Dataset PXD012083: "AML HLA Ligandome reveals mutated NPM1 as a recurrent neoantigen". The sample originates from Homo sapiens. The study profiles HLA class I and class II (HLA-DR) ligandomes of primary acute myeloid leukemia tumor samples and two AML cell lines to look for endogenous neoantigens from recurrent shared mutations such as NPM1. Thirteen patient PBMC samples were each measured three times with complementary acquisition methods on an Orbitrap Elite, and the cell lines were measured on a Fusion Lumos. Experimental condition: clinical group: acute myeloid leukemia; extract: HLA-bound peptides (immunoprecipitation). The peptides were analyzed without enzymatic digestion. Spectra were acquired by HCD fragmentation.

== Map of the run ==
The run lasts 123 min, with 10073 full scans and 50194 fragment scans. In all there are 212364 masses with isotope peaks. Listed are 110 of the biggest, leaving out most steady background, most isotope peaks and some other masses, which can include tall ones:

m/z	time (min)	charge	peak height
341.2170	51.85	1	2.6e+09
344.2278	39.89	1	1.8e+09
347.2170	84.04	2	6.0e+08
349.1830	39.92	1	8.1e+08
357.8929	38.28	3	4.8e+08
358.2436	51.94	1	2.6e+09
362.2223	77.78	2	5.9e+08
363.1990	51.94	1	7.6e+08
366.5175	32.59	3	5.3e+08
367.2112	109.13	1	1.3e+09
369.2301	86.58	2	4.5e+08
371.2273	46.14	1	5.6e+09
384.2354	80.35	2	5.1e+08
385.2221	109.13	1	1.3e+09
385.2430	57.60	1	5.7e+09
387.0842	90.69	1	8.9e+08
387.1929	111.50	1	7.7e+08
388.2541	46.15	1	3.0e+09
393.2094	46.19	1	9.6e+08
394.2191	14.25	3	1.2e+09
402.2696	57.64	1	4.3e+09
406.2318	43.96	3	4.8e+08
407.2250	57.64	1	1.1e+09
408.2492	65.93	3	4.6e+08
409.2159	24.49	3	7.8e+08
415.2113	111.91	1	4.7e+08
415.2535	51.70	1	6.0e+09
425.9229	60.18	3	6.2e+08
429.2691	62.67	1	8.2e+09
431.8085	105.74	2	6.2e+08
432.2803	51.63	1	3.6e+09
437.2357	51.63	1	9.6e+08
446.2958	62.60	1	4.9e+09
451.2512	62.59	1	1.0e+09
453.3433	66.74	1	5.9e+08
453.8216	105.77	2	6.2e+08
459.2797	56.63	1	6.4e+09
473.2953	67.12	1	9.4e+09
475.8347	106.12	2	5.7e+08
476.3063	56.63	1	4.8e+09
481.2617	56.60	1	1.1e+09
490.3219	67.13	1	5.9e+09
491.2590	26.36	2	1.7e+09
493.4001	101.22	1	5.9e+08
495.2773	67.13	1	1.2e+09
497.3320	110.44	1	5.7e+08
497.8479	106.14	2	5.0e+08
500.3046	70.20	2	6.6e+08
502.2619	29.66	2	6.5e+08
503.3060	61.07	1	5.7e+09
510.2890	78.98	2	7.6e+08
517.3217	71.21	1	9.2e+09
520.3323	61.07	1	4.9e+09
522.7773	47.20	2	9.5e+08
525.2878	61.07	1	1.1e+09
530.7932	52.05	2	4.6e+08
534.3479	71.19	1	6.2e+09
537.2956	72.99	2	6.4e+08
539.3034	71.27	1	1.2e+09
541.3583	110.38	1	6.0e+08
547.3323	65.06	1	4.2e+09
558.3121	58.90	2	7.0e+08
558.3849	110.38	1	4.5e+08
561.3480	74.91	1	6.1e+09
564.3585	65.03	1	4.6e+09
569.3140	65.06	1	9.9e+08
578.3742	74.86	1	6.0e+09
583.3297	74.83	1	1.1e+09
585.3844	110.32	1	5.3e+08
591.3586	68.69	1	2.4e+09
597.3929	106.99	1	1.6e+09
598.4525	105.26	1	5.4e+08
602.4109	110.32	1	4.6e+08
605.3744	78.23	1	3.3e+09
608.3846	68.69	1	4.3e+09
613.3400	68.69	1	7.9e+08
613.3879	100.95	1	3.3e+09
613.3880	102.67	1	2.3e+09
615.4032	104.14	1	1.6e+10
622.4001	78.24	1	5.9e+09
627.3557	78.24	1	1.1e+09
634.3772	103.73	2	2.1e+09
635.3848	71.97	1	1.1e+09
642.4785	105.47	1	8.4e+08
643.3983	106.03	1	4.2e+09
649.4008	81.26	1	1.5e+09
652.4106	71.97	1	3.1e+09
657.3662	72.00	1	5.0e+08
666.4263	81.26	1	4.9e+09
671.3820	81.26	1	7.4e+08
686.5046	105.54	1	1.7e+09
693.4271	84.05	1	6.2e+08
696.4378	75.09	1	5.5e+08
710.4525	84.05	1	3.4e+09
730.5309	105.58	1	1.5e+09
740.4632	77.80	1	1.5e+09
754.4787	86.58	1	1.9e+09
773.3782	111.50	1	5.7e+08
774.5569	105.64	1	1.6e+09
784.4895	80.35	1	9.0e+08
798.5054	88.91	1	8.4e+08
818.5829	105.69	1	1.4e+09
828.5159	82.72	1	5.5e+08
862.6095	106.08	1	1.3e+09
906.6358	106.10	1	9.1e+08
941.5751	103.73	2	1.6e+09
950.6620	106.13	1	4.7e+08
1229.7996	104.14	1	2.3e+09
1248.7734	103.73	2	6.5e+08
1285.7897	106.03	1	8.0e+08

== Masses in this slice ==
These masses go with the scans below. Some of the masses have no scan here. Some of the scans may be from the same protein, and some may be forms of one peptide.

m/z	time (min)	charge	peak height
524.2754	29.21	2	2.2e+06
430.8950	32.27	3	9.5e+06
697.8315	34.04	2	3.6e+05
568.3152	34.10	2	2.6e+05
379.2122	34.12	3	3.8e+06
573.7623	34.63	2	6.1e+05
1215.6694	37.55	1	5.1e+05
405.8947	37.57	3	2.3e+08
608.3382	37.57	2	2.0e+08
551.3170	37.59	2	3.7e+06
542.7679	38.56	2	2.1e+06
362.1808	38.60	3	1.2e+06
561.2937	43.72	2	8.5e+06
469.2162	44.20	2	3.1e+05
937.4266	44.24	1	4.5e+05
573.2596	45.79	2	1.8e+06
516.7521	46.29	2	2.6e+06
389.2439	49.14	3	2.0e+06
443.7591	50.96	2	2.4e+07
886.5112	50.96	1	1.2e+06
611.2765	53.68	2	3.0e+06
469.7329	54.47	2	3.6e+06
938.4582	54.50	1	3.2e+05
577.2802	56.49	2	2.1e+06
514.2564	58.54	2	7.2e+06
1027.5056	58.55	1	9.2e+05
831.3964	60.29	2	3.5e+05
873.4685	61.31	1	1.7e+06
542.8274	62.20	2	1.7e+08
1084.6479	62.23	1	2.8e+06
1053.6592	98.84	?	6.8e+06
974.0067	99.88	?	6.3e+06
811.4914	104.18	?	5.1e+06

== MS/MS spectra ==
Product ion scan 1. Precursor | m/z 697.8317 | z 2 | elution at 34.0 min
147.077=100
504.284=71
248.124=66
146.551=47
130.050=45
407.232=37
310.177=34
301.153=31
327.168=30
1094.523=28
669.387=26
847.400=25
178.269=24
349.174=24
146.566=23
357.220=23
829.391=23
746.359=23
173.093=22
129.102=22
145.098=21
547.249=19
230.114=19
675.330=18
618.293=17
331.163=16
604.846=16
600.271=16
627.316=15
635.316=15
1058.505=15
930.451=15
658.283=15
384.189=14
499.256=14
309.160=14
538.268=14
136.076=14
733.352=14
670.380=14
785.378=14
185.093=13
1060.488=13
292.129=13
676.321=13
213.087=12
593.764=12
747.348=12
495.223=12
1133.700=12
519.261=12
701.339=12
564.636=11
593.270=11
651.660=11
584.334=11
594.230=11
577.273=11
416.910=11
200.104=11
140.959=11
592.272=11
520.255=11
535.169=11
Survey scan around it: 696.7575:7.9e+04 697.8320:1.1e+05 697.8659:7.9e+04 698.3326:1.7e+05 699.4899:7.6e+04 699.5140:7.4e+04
Marked peaks: {"y1 +Q": 147.08, "y2 +T": 248.12, "y3 +T": 349.17, "y10": 1094.52, "b2 +TA": 173.09, "b3 +Q": 301.15, "b5 +PT": 499.26, "b6 +Q": 627.32, "b8 +GY": 847.40, "y1-NH3": 130.05, "y2-H2O": 230.11, "y3-H2O": 331.16, "b8-H2O": 829.39, "a2": 145.10, "internal GYA": 292.13, "internal QPT-H2O": 309.16, "internal QPT": 327.17, "internal PTQG": 384.19, "internal PTQGYA": 618.29, "Imm-Y": 136.08}
ID: TAQPTQGYAQTTQ
Confidence in the match: 0.99

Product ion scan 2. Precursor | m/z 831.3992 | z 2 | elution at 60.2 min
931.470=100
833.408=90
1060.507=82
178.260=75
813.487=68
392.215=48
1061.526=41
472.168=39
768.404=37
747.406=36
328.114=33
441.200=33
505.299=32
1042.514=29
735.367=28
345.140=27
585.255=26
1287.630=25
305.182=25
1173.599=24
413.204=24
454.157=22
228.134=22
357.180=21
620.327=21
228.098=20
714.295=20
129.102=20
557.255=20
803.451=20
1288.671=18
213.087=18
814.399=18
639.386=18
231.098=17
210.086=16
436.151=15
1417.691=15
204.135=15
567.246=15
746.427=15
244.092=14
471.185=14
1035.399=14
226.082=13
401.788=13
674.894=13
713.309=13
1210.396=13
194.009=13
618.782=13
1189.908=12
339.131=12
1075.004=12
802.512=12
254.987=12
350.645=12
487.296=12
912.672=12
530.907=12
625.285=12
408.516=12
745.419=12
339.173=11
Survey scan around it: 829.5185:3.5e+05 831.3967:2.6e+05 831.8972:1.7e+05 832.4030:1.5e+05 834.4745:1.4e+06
Marked peaks: {"y2 +GK": 204.14, "y3 +T": 305.18, "y4 +S": 392.22, "y5 +I": 505.30, "y6 +D": 620.33, "y9 +VPD": 931.47, "y10 +E": 1060.51, "y11 +L": 1173.60, "y12 +N": 1287.63, "y1-H2O": 129.10, "y8-H2O": 814.40, "y10-H2O": 1042.51, "b3-H2O": 228.10, "b5-H2O": 471.19, "b5-NH3": 472.17, "b6-NH3": 585.26, "b7-H2O": 713.31, "b7-NH3": 714.30, "internal PDD": 328.11, "internal TEN": 345.14, "internal ENL": 357.18, "internal EVPD": 441.20}
ID: GSTENLEVPDDISTGK
Confidence in the match: 0.99

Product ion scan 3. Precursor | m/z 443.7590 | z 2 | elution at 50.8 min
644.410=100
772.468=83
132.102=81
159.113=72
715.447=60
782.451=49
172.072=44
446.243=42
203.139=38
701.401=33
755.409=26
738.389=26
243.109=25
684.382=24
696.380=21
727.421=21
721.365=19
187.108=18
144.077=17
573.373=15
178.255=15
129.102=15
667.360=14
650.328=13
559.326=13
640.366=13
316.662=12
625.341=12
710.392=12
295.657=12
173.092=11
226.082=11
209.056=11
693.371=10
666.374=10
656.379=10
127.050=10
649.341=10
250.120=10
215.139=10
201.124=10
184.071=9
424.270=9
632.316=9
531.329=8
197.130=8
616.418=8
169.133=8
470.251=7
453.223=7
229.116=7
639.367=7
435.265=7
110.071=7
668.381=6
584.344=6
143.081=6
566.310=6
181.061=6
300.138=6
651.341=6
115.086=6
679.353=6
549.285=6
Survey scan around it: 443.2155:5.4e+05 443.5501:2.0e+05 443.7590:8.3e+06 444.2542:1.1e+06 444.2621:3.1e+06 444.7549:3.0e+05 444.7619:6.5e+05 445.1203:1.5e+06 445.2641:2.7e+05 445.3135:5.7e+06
Marked peaks: {"y1 +L": 132.10, "y2 +A": 203.14, "y5 +RLT": 573.37, "y6 +A": 644.41, "y7 +A": 715.45, "y8 +G": 772.47, "b2 +NG": 172.07, "b3 +A": 243.11, "b5 +AR": 470.25, "b7 +LT": 684.38, "b3-NH3": 226.08, "b5-NH3": 453.22, "b6-NH3": 566.31, "b7-H2O": 666.37, "b8-NH3": 738.39, "a2": 144.08, "internal AA-CO": 115.09, "internal AA": 143.08, "internal TA": 173.09, "internal LT-H2O": 197.13, "internal LT": 215.14}
ID: NGAARLTAL
Confidence in the match: 0.99

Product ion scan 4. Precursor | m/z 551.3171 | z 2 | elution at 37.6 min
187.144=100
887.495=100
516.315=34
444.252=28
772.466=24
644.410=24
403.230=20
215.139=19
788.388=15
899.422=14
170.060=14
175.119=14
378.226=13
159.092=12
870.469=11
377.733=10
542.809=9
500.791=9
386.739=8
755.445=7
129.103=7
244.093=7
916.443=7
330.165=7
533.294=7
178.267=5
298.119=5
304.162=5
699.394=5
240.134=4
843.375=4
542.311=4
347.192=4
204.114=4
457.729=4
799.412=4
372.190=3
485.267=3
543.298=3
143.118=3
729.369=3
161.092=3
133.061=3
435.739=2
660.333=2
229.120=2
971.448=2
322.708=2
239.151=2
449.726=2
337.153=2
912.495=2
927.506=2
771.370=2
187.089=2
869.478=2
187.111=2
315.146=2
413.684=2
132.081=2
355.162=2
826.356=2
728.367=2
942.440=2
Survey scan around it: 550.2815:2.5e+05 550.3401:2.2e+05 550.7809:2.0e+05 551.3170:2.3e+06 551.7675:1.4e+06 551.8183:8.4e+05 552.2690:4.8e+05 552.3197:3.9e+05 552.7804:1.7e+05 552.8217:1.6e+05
Marked peaks: {"y1 +R": 175.12, "y2 +E": 304.16, "y3 +V": 403.23, "y4 +I": 516.32, "y5 +K": 644.41, "y5(2+)": 322.71, "y6 +Q": 772.47, "y6(2+)": 386.74, "y7 +D": 887.50, "y7(2+)": 444.25, "y8(2+) +I": 500.79, "b2 +TI": 215.14, "b3 +D": 330.17, "b8": 927.51, "y6-NH3": 755.45, "y6-H2O(2+)": 377.73, "y6-NH3(2+)": 378.23, "y7-H2O": 869.48, "y7-NH3": 870.47, "y7-NH3(2+)": 435.74, "a2": 187.14, "parent-H2O(2+)": 542.31, "parent-NH3(2+)": 542.81, "internal ID": 229.12, "internal DQ": 244.09, "internal DQK": 372.19}
ID: TIDQKIVER
Confidence in the match: 0.99

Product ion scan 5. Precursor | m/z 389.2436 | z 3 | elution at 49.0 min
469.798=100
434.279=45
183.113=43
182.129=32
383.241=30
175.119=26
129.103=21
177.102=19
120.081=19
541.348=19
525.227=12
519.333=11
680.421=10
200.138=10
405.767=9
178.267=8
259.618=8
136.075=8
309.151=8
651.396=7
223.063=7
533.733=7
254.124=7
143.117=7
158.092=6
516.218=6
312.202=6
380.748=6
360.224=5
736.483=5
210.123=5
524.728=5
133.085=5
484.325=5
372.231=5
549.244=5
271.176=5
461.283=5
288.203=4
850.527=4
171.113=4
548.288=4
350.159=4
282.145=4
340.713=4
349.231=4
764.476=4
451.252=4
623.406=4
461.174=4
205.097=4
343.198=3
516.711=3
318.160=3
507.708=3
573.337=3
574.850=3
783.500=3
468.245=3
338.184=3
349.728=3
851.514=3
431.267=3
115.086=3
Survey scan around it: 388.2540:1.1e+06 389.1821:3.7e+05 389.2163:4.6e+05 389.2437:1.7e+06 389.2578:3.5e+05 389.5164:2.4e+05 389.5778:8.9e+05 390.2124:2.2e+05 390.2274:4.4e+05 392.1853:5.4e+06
Marked peaks: {"y1 +R": 175.12, "y2 +L": 288.20, "y4 +PV": 484.33, "y5 +G": 541.35, "y5(2+)": 271.18, "y6(2+) +R": 349.23, "y7(2+) +L": 405.77, "y8(2+) +G": 434.28, "y9(2+) +A": 469.80, "y10(2+) +V": 519.33, "y1-NH3": 158.09, "y6-NH3": 680.42, "y6-NH3(2+)": 340.71, "y8-NH3": 850.53, "y9-NH3(2+)": 461.28, "b2-H2O": 210.12, "b3-NH3": 282.15, "b4-H2O": 338.18, "a2": 200.14, "parent-H2O(3+)": 383.24, "internal VA-CO": 143.12, "internal VA": 171.11}
ID: QVAGLRGPVLR
Confidence in the match: 0.99

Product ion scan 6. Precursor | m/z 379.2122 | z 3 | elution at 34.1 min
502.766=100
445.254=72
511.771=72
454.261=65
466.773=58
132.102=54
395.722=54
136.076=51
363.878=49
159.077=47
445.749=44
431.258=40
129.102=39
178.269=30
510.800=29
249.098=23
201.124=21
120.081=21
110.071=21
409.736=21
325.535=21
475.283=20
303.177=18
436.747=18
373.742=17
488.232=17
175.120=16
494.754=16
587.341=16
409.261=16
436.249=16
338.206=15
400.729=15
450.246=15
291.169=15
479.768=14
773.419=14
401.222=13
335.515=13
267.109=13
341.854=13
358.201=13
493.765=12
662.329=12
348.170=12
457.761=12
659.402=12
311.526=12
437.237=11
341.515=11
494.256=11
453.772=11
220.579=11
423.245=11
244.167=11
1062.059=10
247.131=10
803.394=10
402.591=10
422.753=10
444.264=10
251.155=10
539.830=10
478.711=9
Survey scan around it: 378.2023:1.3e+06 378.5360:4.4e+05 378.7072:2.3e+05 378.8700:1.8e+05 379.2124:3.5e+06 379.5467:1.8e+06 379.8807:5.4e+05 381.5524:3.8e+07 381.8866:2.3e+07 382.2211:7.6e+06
Marked peaks: {"y1 +L": 132.10, "y2 +D": 247.13, "y7(2+)": 475.28, "y8(2+) +A": 510.80, "b5": 662.33, "b6(2+) +K": 395.72, "b7(2+) +V": 445.25, "b8(2+) +D": 502.77, "y7-NH3(2+)": 466.77, "b4-H2O": 488.23, "b6-NH3": 773.42, "b7-H2O(2+)": 436.25, "b7-NH3(2+)": 436.75, "b8-H2O(2+)": 493.77, "b8-NH3(2+)": 494.26, "a2": 159.08, "Imm-Y": 136.08}
ID: DAYRRKVDL
Confidence in the match: 0.99

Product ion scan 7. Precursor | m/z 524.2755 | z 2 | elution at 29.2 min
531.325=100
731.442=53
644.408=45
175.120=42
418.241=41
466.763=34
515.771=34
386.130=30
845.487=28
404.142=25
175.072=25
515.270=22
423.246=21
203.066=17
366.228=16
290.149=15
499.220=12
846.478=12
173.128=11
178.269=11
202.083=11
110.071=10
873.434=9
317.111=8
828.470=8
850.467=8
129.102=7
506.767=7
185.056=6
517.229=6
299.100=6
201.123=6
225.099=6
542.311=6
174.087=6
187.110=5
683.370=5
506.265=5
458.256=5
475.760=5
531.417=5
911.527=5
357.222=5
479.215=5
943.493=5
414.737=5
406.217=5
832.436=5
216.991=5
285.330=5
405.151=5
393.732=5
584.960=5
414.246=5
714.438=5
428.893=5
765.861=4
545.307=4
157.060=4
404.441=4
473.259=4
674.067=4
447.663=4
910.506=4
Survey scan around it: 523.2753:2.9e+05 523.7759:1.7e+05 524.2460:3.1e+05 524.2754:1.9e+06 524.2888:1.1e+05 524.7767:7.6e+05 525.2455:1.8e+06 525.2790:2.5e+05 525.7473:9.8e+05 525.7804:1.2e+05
Marked peaks: {"y1 +R": 175.12, "y2 +D": 290.15, "y3 +K": 418.24, "y4 +I": 531.33, "y5 +I": 644.41, "y6 +S": 731.44, "y6(2+)": 366.23, "y7 +N": 845.49, "y7(2+)": 423.25, "y8(2+) +S": 466.76, "b2 +DS": 203.07, "b3 +N": 317.11, "b4 +S": 404.14, "b5 +I": 517.23, "b8 +IKD": 873.43, "y6-H2O(2+)": 357.22, "y7-NH3": 828.47, "y7-H2O(2+)": 414.25, "y7-NH3(2+)": 414.74, "y8-NH3(2+)": 458.26, "b2-H2O": 185.06, "b3-H2O": 299.10, "b4-H2O": 386.13, "b5-H2O": 499.22, "a2": 175.07, "parent-H2O(2+)": 515.27, "internal SI-CO": 173.13, "internal SN-CO": 174.09, "internal SI": 201.12, "internal SN": 202.08}
ID: DSNSIIKDR
Confidence in the match: 0.99

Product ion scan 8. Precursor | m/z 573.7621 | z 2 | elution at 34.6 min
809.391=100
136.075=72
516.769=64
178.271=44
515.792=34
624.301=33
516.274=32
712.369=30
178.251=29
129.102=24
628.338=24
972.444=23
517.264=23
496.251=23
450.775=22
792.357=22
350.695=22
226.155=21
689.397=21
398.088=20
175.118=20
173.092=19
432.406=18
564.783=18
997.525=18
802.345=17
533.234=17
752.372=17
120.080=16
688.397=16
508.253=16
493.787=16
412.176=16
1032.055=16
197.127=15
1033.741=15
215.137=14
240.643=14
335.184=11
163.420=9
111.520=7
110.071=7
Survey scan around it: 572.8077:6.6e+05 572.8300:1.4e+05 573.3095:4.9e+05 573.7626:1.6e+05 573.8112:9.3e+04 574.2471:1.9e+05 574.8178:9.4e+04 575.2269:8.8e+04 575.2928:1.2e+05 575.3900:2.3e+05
Marked peaks: {"y1 +R": 175.12, "y4 +SSF": 496.25, "y5 +Q": 624.30, "y6 +Q": 752.37, "y7 +G": 809.39, "y8 +Y": 972.44, "y7-NH3": 792.36, "Imm-F": 120.08, "Imm-Y": 136.08}
ID: SSYGQQSSFR
Confidence in the match: 0.99

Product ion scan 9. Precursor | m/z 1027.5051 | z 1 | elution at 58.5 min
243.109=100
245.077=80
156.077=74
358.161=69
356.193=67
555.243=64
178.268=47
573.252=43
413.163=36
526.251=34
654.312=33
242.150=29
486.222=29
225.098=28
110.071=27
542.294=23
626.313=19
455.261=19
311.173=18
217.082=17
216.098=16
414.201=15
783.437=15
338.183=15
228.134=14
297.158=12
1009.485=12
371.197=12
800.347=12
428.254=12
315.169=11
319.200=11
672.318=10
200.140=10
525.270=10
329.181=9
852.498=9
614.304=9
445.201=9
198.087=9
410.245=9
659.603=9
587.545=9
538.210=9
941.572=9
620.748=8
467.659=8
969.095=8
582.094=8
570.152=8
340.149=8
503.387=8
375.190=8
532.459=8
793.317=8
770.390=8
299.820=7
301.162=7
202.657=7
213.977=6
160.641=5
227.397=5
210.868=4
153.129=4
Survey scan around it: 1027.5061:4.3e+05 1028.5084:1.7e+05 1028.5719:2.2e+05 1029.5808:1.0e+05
Marked peaks: {"y1 +H": 156.08, "y2 +S": 243.11, "y3 +I": 356.19, "y4 +V": 455.26, "y5 +S": 542.29, "y7 +LQ": 783.44, "b2 +DE": 245.08, "b3 +L": 358.16, "b4 +Q": 486.22, "b5 +S": 573.25, "b6 +V": 672.32, "y2-H2O": 225.10, "y3-H2O": 338.18, "b5-H2O": 555.24, "b6-H2O": 654.31, "a2": 217.08, "internal QS-H2O": 198.09, "internal QS": 216.10, "internal LQ": 242.15, "internal QSV-H2O": 297.16, "internal LQS-H2O": 311.17, "internal QSV": 315.17, "internal LQS": 329.18, "internal LQSV": 428.25, "Imm-H": 110.07}
ID: DELQSVISH
Confidence in the match: 0.99

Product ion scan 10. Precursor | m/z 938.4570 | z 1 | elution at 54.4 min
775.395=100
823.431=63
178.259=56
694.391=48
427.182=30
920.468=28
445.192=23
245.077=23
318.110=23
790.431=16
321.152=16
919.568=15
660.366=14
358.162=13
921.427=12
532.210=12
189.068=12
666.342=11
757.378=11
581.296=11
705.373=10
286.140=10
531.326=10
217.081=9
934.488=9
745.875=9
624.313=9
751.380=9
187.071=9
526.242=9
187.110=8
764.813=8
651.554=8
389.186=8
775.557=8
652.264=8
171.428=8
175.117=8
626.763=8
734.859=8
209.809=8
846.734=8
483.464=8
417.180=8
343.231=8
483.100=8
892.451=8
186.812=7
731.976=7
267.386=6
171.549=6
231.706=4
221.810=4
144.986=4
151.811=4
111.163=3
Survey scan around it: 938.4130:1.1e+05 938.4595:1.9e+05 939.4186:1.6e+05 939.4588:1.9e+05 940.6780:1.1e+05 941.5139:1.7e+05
Marked peaks: {"y5": 581.30, "y6 +L": 694.39, "y7 +E": 823.43, "b2 +DE": 245.08, "b3 +L": 358.16, "b4 +S": 445.19, "b7 +VGR": 757.38, "b4-H2O": 427.18, "b5-H2O": 526.24, "a2": 217.08, "parent-NH3": 921.43}
ID: DELSVGRY
Confidence in the match: 0.98

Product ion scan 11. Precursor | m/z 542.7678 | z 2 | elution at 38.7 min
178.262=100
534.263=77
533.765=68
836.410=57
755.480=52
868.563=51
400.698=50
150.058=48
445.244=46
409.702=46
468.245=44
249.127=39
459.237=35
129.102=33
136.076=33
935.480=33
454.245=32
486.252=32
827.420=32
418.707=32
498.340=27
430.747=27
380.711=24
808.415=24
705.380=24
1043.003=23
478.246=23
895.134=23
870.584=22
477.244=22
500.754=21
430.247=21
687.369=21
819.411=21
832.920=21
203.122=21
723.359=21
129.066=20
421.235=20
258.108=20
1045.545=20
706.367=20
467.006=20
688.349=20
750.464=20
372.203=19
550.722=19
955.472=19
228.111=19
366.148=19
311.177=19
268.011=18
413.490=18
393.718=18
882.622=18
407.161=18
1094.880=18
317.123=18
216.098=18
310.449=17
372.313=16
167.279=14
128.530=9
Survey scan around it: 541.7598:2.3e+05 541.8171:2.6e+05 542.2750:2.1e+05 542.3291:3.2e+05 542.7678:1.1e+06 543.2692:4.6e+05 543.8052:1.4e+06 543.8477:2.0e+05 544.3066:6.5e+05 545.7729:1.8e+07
Marked peaks: {"y1 +M": 150.06, "y2 +V": 249.13, "y6": 827.42, "y7 +Q": 955.47, "y7(2+)": 478.25, "b2 +EQ": 258.11, "b6": 836.41, "b6(2+)": 418.71, "b7 +V": 935.48, "b7(2+)": 468.25, "b5-NH3": 688.35, "b6-H2O(2+)": 409.70, "b7-H2O(2+)": 459.24, "a6": 808.42, "parent-H2O(2+)": 533.77, "Imm-Y": 136.08, "parent-H2O(2+) isotope": 534.26}
ID: EQYRKMVM
Confidence in the match: 0.95

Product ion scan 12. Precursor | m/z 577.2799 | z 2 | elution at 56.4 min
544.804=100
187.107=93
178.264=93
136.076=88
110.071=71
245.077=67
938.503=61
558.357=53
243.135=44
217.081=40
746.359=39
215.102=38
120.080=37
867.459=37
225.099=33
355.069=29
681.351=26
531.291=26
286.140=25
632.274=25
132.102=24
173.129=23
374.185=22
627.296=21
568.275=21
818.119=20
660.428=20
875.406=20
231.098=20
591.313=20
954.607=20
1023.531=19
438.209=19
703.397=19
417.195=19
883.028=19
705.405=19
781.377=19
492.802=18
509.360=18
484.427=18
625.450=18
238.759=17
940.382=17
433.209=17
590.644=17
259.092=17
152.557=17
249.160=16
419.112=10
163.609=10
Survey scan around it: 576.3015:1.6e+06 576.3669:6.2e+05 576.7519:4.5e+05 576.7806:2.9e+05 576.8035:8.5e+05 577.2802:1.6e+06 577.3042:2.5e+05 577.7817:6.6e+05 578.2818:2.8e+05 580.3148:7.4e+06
Marked peaks: -
ID: not identified

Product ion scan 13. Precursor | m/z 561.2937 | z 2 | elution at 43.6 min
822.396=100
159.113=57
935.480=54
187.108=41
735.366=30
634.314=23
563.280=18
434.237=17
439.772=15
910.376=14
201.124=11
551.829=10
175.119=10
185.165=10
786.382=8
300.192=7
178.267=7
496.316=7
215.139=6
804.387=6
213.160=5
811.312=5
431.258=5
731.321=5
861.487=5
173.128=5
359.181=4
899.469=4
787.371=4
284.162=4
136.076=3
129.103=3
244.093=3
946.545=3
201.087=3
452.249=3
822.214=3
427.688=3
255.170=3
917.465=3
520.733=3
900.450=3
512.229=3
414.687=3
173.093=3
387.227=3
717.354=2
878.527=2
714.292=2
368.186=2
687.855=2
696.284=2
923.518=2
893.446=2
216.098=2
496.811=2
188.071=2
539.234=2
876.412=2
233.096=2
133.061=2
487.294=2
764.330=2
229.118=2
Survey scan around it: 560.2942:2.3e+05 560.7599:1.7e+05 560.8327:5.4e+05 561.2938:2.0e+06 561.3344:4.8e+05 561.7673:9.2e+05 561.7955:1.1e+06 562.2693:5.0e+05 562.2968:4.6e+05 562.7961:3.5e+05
Marked peaks: {"y1 +R": 175.12, "y4 +GTT": 434.24, "y5 +E": 563.28, "y6 +A": 634.31, "y7 +T": 735.37, "y7(2+)": 368.19, "y8 +S": 822.40, "y9 +I": 935.48, "b2 +SV": 187.11, "b3 +I": 300.19, "b4 +S": 387.23, "y7-H2O": 717.35, "y7-H2O(2+)": 359.18, "y8-H2O": 804.39, "y9-H2O": 917.47, "a2": 159.11, "internal TA": 173.09, "internal IS-CO": 173.13, "internal VI-CO": 185.17, "internal AE": 201.09, "internal IS": 201.12, "internal VI": 213.16}
ID: SVISTAEGTTR
Confidence in the match: 0.99

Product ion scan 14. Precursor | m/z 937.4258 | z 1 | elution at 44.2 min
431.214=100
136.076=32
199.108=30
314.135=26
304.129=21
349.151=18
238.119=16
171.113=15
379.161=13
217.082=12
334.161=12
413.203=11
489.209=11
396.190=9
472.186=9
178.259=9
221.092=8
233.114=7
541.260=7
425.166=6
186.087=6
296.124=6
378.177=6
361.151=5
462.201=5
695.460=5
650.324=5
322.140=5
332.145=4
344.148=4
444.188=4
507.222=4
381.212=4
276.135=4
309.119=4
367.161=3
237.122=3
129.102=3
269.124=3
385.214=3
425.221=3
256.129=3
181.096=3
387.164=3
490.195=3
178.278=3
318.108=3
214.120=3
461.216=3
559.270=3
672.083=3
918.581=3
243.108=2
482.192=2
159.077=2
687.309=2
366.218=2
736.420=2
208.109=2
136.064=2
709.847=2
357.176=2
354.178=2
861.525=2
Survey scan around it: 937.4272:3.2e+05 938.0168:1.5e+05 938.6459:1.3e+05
Marked peaks: {"y2 +DV": 233.11, "y3 +T": 334.16, "y4 +P": 431.21, "y5 +Q": 559.27, "b2 +GT": 159.08, "b3 +Y": 322.14, "b4 +G": 379.16, "b5 +Q": 507.22, "y4-H2O": 413.20, "y5-H2O": 541.26, "b4-H2O": 361.15, "b5-H2O": 489.21, "b5-NH3": 490.20, "b7-H2O": 687.31, "internal PT-CO": 171.11, "internal PT-H2O": 181.10, "internal GQ": 186.09, "internal PT": 199.11, "internal TD": 217.08, "internal YG": 221.09, "internal PTD-H2O": 296.12, "internal PTD": 314.14, "internal YGQ": 349.15, "Imm-Y": 136.08}
ID: GTYGQPTDV
Confidence in the match: 0.99

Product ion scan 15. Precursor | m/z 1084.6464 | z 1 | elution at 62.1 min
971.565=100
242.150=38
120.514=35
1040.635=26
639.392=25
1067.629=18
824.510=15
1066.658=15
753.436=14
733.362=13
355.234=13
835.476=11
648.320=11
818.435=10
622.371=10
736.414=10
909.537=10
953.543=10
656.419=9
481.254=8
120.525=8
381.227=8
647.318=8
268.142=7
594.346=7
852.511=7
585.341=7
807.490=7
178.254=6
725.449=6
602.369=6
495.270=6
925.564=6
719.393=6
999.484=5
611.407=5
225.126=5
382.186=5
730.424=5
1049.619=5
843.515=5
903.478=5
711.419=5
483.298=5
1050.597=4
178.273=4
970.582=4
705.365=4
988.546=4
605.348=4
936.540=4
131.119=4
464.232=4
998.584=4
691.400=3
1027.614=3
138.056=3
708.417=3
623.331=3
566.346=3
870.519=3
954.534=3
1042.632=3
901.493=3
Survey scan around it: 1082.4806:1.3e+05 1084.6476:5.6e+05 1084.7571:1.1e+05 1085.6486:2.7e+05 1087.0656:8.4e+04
Marked peaks: {"y5": 602.37, "y6 +Q": 730.42, "y7 +I": 843.52, "y8 +Q": 971.57, "b2 +LQ": 242.15, "b3 +I": 355.23, "b4 +Q": 483.30, "b5 +R": 639.39, "b6 +N": 753.44, "b7 +V": 852.51, "b8 +T": 953.54, "y5-NH3": 585.34, "y8-NH3": 954.53, "b5-NH3": 622.37, "b6-NH3": 736.41, "b7-NH3": 835.48, "b8-NH3": 936.54, "a7": 824.51, "a8": 925.56, "parent-H2O": 1066.66, "parent-NH3": 1067.63}
ID: LQIQRNVTL
Confidence in the match: 0.99

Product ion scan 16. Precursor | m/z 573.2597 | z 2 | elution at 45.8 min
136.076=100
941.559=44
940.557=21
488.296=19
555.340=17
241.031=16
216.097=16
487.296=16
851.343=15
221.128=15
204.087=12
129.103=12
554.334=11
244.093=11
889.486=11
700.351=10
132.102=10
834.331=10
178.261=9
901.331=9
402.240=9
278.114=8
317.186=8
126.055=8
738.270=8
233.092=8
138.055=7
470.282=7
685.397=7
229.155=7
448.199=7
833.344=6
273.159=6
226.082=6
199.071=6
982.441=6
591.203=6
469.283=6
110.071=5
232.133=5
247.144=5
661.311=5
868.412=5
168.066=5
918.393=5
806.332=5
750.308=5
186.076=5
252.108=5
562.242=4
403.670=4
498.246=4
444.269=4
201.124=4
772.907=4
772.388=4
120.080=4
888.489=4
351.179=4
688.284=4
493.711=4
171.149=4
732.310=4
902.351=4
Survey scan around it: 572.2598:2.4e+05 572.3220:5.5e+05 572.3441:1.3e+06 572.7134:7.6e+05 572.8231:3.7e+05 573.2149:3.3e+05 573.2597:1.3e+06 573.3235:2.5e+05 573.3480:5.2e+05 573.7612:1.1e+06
Marked peaks: {"y1 +I": 132.10, "y7": 868.41, "y8 +N": 982.44, "b2 +YN": 278.11, "b6": 750.31, "b7 +T": 851.34, "b7-H2O": 833.34, "b7-NH3": 834.33, "Imm-Y": 136.08}
ID: YNDDKNTYI
Confidence in the match: 0.99

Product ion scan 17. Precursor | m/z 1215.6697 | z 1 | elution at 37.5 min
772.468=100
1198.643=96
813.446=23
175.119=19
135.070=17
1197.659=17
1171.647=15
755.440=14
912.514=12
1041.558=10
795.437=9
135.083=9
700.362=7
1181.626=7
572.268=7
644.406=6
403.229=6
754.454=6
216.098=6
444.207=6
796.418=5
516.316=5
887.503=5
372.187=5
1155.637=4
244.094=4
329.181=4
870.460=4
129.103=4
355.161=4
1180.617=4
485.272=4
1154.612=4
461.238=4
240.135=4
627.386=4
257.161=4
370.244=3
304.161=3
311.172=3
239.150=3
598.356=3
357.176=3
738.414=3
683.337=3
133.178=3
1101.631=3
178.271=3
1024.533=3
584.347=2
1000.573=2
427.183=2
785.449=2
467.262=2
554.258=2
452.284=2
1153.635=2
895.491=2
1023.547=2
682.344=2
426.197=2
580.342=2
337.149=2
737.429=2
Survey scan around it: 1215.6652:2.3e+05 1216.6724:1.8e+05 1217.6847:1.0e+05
Compared with scan 4, the neutral mass is about 114.04 Da heavier. The peaks in common include scan 4's y1, y2, y3, y4, y5, y6 and y7. Shifted by that mass: that scan's b2 to 329.18 (b3 here), b3 to 444.21 (b4 here), b8 to 1041.56 (b9 here).
Marked peaks: {"y1 +R": 175.12, "y2 +E": 304.16, "y3 +V": 403.23, "y4 +I": 516.32, "y5 +K": 644.41, "y6 +Q": 772.47, "y7 +D": 887.50, "y8 +I": 1000.57, "y9 +T": 1101.63, "b2 +NT": 216.10, "b3 +I": 329.18, "b4 +D": 444.21, "b5 +Q": 572.27, "b6 +K": 700.36, "b7 +I": 813.45, "b8 +V": 912.51, "b9 +E": 1041.56, "y5-NH3": 627.39, "y6-H2O": 754.45, "y6-NH3": 755.44, "y7-NH3": 870.46, "b5-H2O": 554.26, "b6-NH3": 683.34, "b7-H2O": 795.44, "b7-NH3": 796.42, "b8-NH3": 895.49, "b9-H2O": 1023.55, "b9-NH3": 1024.53, "a7": 785.45, "parent-H2O": 1197.66, "parent-NH3": 1198.64, "internal DQ": 244.09, "internal QK": 257.16, "internal IDQ": 357.18, "internal QKI": 370.24, "internal DQK": 372.19, "internal IDQK": 485.27}
ID: NTIDQKIVER
Confidence in the match: 0.99

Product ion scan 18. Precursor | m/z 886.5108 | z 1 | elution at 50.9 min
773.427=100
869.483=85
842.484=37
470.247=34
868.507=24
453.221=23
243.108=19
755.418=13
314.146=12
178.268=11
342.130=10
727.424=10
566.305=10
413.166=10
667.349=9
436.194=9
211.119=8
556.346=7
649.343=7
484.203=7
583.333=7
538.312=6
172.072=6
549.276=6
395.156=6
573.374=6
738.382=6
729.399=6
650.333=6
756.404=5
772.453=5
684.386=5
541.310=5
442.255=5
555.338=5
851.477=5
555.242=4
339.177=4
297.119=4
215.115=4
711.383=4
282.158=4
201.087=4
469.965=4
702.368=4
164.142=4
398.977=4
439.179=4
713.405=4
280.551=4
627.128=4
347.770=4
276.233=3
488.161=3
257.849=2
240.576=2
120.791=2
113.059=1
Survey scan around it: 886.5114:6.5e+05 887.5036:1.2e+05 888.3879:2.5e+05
The same neutral mass as scan 3, in a different charge state and at about the same time. Shared peaks include scan 3's b2, b3, b5, b7 and y5.
Marked peaks: {"y5": 573.37, "b2 +NG": 172.07, "b3 +A": 243.11, "b4 +A": 314.15, "b5 +R": 470.25, "b6 +L": 583.33, "b7 +T": 684.39, "b8 +A": 755.42, "y5-NH3": 556.35, "b4-NH3": 297.12, "b5-NH3": 453.22, "b6-NH3": 566.31, "b7-NH3": 667.35, "b8-NH3": 738.38, "a3": 215.12, "a5": 442.26, "a6": 555.34, "a8": 727.42, "parent-H2O": 868.51, "parent-NH3": 869.48}
ID: NGAARLTAL
Confidence in the match: 0.99

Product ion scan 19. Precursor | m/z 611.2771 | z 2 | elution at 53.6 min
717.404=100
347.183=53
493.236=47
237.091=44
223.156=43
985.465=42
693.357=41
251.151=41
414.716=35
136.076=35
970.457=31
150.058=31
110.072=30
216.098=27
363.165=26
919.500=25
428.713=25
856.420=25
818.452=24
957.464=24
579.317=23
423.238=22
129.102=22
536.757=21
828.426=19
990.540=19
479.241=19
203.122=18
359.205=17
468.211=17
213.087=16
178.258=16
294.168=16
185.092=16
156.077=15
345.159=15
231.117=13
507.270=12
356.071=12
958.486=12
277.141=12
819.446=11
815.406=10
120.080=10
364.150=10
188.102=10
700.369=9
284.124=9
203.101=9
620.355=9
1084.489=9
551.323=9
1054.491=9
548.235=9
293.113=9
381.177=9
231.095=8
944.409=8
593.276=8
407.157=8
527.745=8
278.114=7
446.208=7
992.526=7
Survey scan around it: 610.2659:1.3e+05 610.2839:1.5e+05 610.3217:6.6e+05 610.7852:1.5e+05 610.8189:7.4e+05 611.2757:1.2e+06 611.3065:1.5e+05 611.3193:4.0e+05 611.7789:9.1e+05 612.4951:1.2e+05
Marked peaks: {"y1 +M": 150.06, "y2 +S": 237.09, "y8": 1084.49, "b2 +HR": 294.17, "b4 +WV": 579.32, "b5 +N": 693.36, "b5(2+)": 347.18, "b6 +Y": 856.42, "b6(2+)": 428.71, "b7 +E": 985.47, "b7(2+)": 493.24, "b8(2+) +S": 536.76, "b2-NH3": 277.14, "b8-H2O": 1054.49, "b8-H2O(2+)": 527.75, "a4": 551.32, "a6": 828.43, "a7": 957.46, "internal NYE": 407.16, "Imm-H": 110.07, "Imm-Y": 136.08}
ID: HRWVNYESM
Confidence in the match: 0.99

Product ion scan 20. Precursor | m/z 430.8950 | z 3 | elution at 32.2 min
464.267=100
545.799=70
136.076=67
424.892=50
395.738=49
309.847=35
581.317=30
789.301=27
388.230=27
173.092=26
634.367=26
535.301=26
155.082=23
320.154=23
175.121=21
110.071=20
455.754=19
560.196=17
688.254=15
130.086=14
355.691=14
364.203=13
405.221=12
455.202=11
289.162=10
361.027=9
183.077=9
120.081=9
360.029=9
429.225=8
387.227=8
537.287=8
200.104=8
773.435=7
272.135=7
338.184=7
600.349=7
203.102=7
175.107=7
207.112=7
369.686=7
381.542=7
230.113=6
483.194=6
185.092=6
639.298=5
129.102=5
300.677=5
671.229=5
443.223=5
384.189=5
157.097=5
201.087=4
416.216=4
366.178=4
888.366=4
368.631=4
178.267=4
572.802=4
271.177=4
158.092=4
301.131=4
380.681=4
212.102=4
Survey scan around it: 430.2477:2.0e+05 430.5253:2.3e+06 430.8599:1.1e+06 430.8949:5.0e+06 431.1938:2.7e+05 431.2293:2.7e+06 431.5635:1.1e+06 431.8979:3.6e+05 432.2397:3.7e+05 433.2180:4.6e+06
Marked peaks: {"y1 +R": 175.12, "y2 +N": 289.16, "y3 +V": 388.23, "y4 +F": 535.30, "y5 +V": 634.37, "y6(2+) +R": 395.74, "y7(2+) +H": 464.27, "y7(3+)": 309.85, "y8(2+) +Y": 545.80, "y8(3+)": 364.20, "y9(2+) +A": 581.32, "b2 +EA": 201.09, "y1-NH3": 158.09, "y2-NH3": 272.14, "y6-NH3": 773.44, "y6-NH3(2+)": 387.23, "y7-NH3(2+)": 455.75, "y8-NH3(2+)": 537.29, "y9-NH3(2+)": 572.80, "b2-H2O": 183.08, "b4-H2O": 483.19, "b5-H2O": 639.30, "b5-H2O(2+)": 320.15, "b6-H2O(2+)": 369.69, "b7-H2O(2+)": 443.22, "a2": 173.09, "parent-H2O(3+)": 424.89, "internal YH": 301.13, "Imm-H": 110.07, "Imm-F": 120.08, "Imm-Y": 136.08}
ID: EAYHRVFVNR
Confidence in the match: 0.99

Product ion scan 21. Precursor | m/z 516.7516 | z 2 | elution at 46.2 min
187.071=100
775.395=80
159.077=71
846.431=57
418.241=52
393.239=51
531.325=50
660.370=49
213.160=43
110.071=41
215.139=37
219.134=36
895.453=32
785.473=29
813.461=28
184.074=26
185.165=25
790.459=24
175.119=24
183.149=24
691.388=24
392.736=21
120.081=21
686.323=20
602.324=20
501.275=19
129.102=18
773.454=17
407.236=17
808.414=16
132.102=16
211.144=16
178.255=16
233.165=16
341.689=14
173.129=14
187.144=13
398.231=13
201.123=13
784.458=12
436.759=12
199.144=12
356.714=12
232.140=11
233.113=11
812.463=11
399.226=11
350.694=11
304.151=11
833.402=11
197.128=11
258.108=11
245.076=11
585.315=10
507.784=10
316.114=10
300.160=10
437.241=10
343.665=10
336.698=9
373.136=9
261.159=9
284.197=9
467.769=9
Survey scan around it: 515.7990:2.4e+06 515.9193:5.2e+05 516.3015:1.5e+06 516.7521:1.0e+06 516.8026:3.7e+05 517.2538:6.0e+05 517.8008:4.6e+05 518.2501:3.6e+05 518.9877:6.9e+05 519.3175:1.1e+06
Marked peaks: {"y1 +R": 175.12, "y2 +G": 232.14, "y4 +SV": 418.24, "y5 +L": 531.33, "y6 +E": 660.37, "y7 +D": 775.40, "y8 +A": 846.43, "b2 +DA": 187.07, "b3 +A": 258.11, "b4 +D": 373.14, "a2": 159.08, "internal ADE": 316.11}
ID: DAADELSVGR
Confidence in the match: 0.99

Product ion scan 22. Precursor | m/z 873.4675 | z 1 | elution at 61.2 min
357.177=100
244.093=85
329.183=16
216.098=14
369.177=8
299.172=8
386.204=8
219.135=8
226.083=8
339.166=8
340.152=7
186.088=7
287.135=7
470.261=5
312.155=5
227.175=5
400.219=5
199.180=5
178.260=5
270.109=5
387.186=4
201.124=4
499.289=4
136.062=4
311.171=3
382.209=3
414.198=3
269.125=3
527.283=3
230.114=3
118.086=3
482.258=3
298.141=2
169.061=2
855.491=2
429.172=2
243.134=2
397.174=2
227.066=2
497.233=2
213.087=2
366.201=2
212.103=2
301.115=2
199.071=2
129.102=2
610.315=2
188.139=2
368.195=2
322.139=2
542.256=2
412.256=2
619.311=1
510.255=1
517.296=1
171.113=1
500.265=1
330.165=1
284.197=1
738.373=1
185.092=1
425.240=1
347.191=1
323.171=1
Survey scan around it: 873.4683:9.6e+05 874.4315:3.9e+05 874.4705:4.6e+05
Marked peaks: {"y1 +V": 118.09, "y2 +T": 219.14, "y3 +Q": 347.19, "y5 +IG": 517.30, "b2 +NE": 244.09, "b3 +L": 357.18, "b4 +I": 470.26, "b5 +G": 527.28, "y2-H2O": 201.12, "y4-H2O": 386.20, "y4-NH3": 387.19, "y5-H2O": 499.29, "b5-NH3": 510.26, "b7-H2O": 738.37, "a2": 216.10, "a3": 329.18, "internal IG": 171.11, "internal GQ": 186.09, "internal LI-CO": 199.18, "internal QT-H2O": 212.10, "internal LI": 227.18, "internal QT": 230.11, "internal EL": 243.13, "internal GQT-H2O": 269.13, "internal LIG": 284.20, "internal GQT": 287.14, "internal IGQ": 299.17, "internal IGQT": 400.22, "internal LIGQ": 412.26}
ID: NELIGQTV
Confidence in the match: 0.99

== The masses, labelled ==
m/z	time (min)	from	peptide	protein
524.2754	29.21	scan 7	DSNSIIKDR	HELLS
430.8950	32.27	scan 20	EAYHRVFVNR	NT5C2
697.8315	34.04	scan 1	TAQPTQGYAQTTQ	EWSR1
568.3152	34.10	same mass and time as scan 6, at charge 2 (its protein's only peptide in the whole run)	DAYRRKVDL	TBC1D31 (rests on one peptide)
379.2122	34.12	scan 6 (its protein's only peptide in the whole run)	DAYRRKVDL	TBC1D31 (rests on one peptide)
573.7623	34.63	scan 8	SSYGQQSSFR	EWSR1
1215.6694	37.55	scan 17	NTIDQKIVER	HELLS
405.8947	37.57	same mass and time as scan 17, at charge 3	NTIDQKIVER	HELLS
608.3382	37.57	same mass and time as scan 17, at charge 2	NTIDQKIVER	HELLS
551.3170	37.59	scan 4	TIDQKIVER	HELLS
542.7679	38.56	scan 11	EQYRKMVM	SF3B1
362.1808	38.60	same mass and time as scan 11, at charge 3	EQYRKMVM	SF3B1
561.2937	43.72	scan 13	SVISTAEGTTR	CCDC88A
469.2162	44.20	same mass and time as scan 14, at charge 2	GTYGQPTDV	EWSR1
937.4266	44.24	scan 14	GTYGQPTDV	EWSR1
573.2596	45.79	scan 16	YNDDKNTYI	SF3B1
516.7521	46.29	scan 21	DAADELSVGR	HOXA9
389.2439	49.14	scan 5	QVAGLRGPVLR	ALDH16A1
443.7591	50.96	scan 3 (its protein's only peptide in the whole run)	NGAARLTAL	TGFBR1 (or a close relative) (rests on one peptide)
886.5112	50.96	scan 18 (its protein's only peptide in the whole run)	NGAARLTAL	TGFBR1 (or a close relative) (rests on one peptide)
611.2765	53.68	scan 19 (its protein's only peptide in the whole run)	HRWVNYESM	CYB5R4 (rests on one peptide)
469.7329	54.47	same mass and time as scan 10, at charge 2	DELSVGRY	HOXA9
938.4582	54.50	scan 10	DELSVGRY	HOXA9
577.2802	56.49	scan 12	unknown	-
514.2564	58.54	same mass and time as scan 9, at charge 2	DELQSVISH	SNX4
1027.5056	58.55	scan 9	DELQSVISH	SNX4
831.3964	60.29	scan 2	GSTENLEVPDDISTGK	CCDC88A
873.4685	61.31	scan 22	NELIGQTV	SUPT5H
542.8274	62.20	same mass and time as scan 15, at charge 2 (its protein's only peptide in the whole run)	LQIQRNVTL	INSIG1 (or a close relative) (rests on one peptide)
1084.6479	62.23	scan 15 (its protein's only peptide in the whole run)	LQIQRNVTL	INSIG1 (or a close relative) (rests on one peptide)
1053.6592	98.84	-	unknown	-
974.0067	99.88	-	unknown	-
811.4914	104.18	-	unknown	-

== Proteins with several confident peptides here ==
- Scans 1, 8 and 14: 3 peptides of RNA-binding protein EWS (EWSR1, Q01844). These scans cover residues 22-34, 42-50 and 259-268 of its 656 residues.
- Scans 2 and 13: 2 peptides of Girdin (CCDC88A, Q3V6T2). These scans cover residues 1507-1522 and 1807-1817 of its 1871 residues.
- Scans 4, 7 and 17: 3 peptides of Lymphoid-specific helicase (HELLS, Q9NRZ9). These scans cover residues 178-186 and 726-735 of its 838 residues.
- Scans 10 and 21: 2 peptides of Homeobox protein Hox-A9 (HOXA9, P31269). These scans cover residues 20-30 of its 272 residues.
- Scans 11 and 16: 2 peptides of Splicing factor 3B subunit 1 (SF3B1, O75533). These scans cover residues 862-869 and 1288-1296 of its 1304 residues.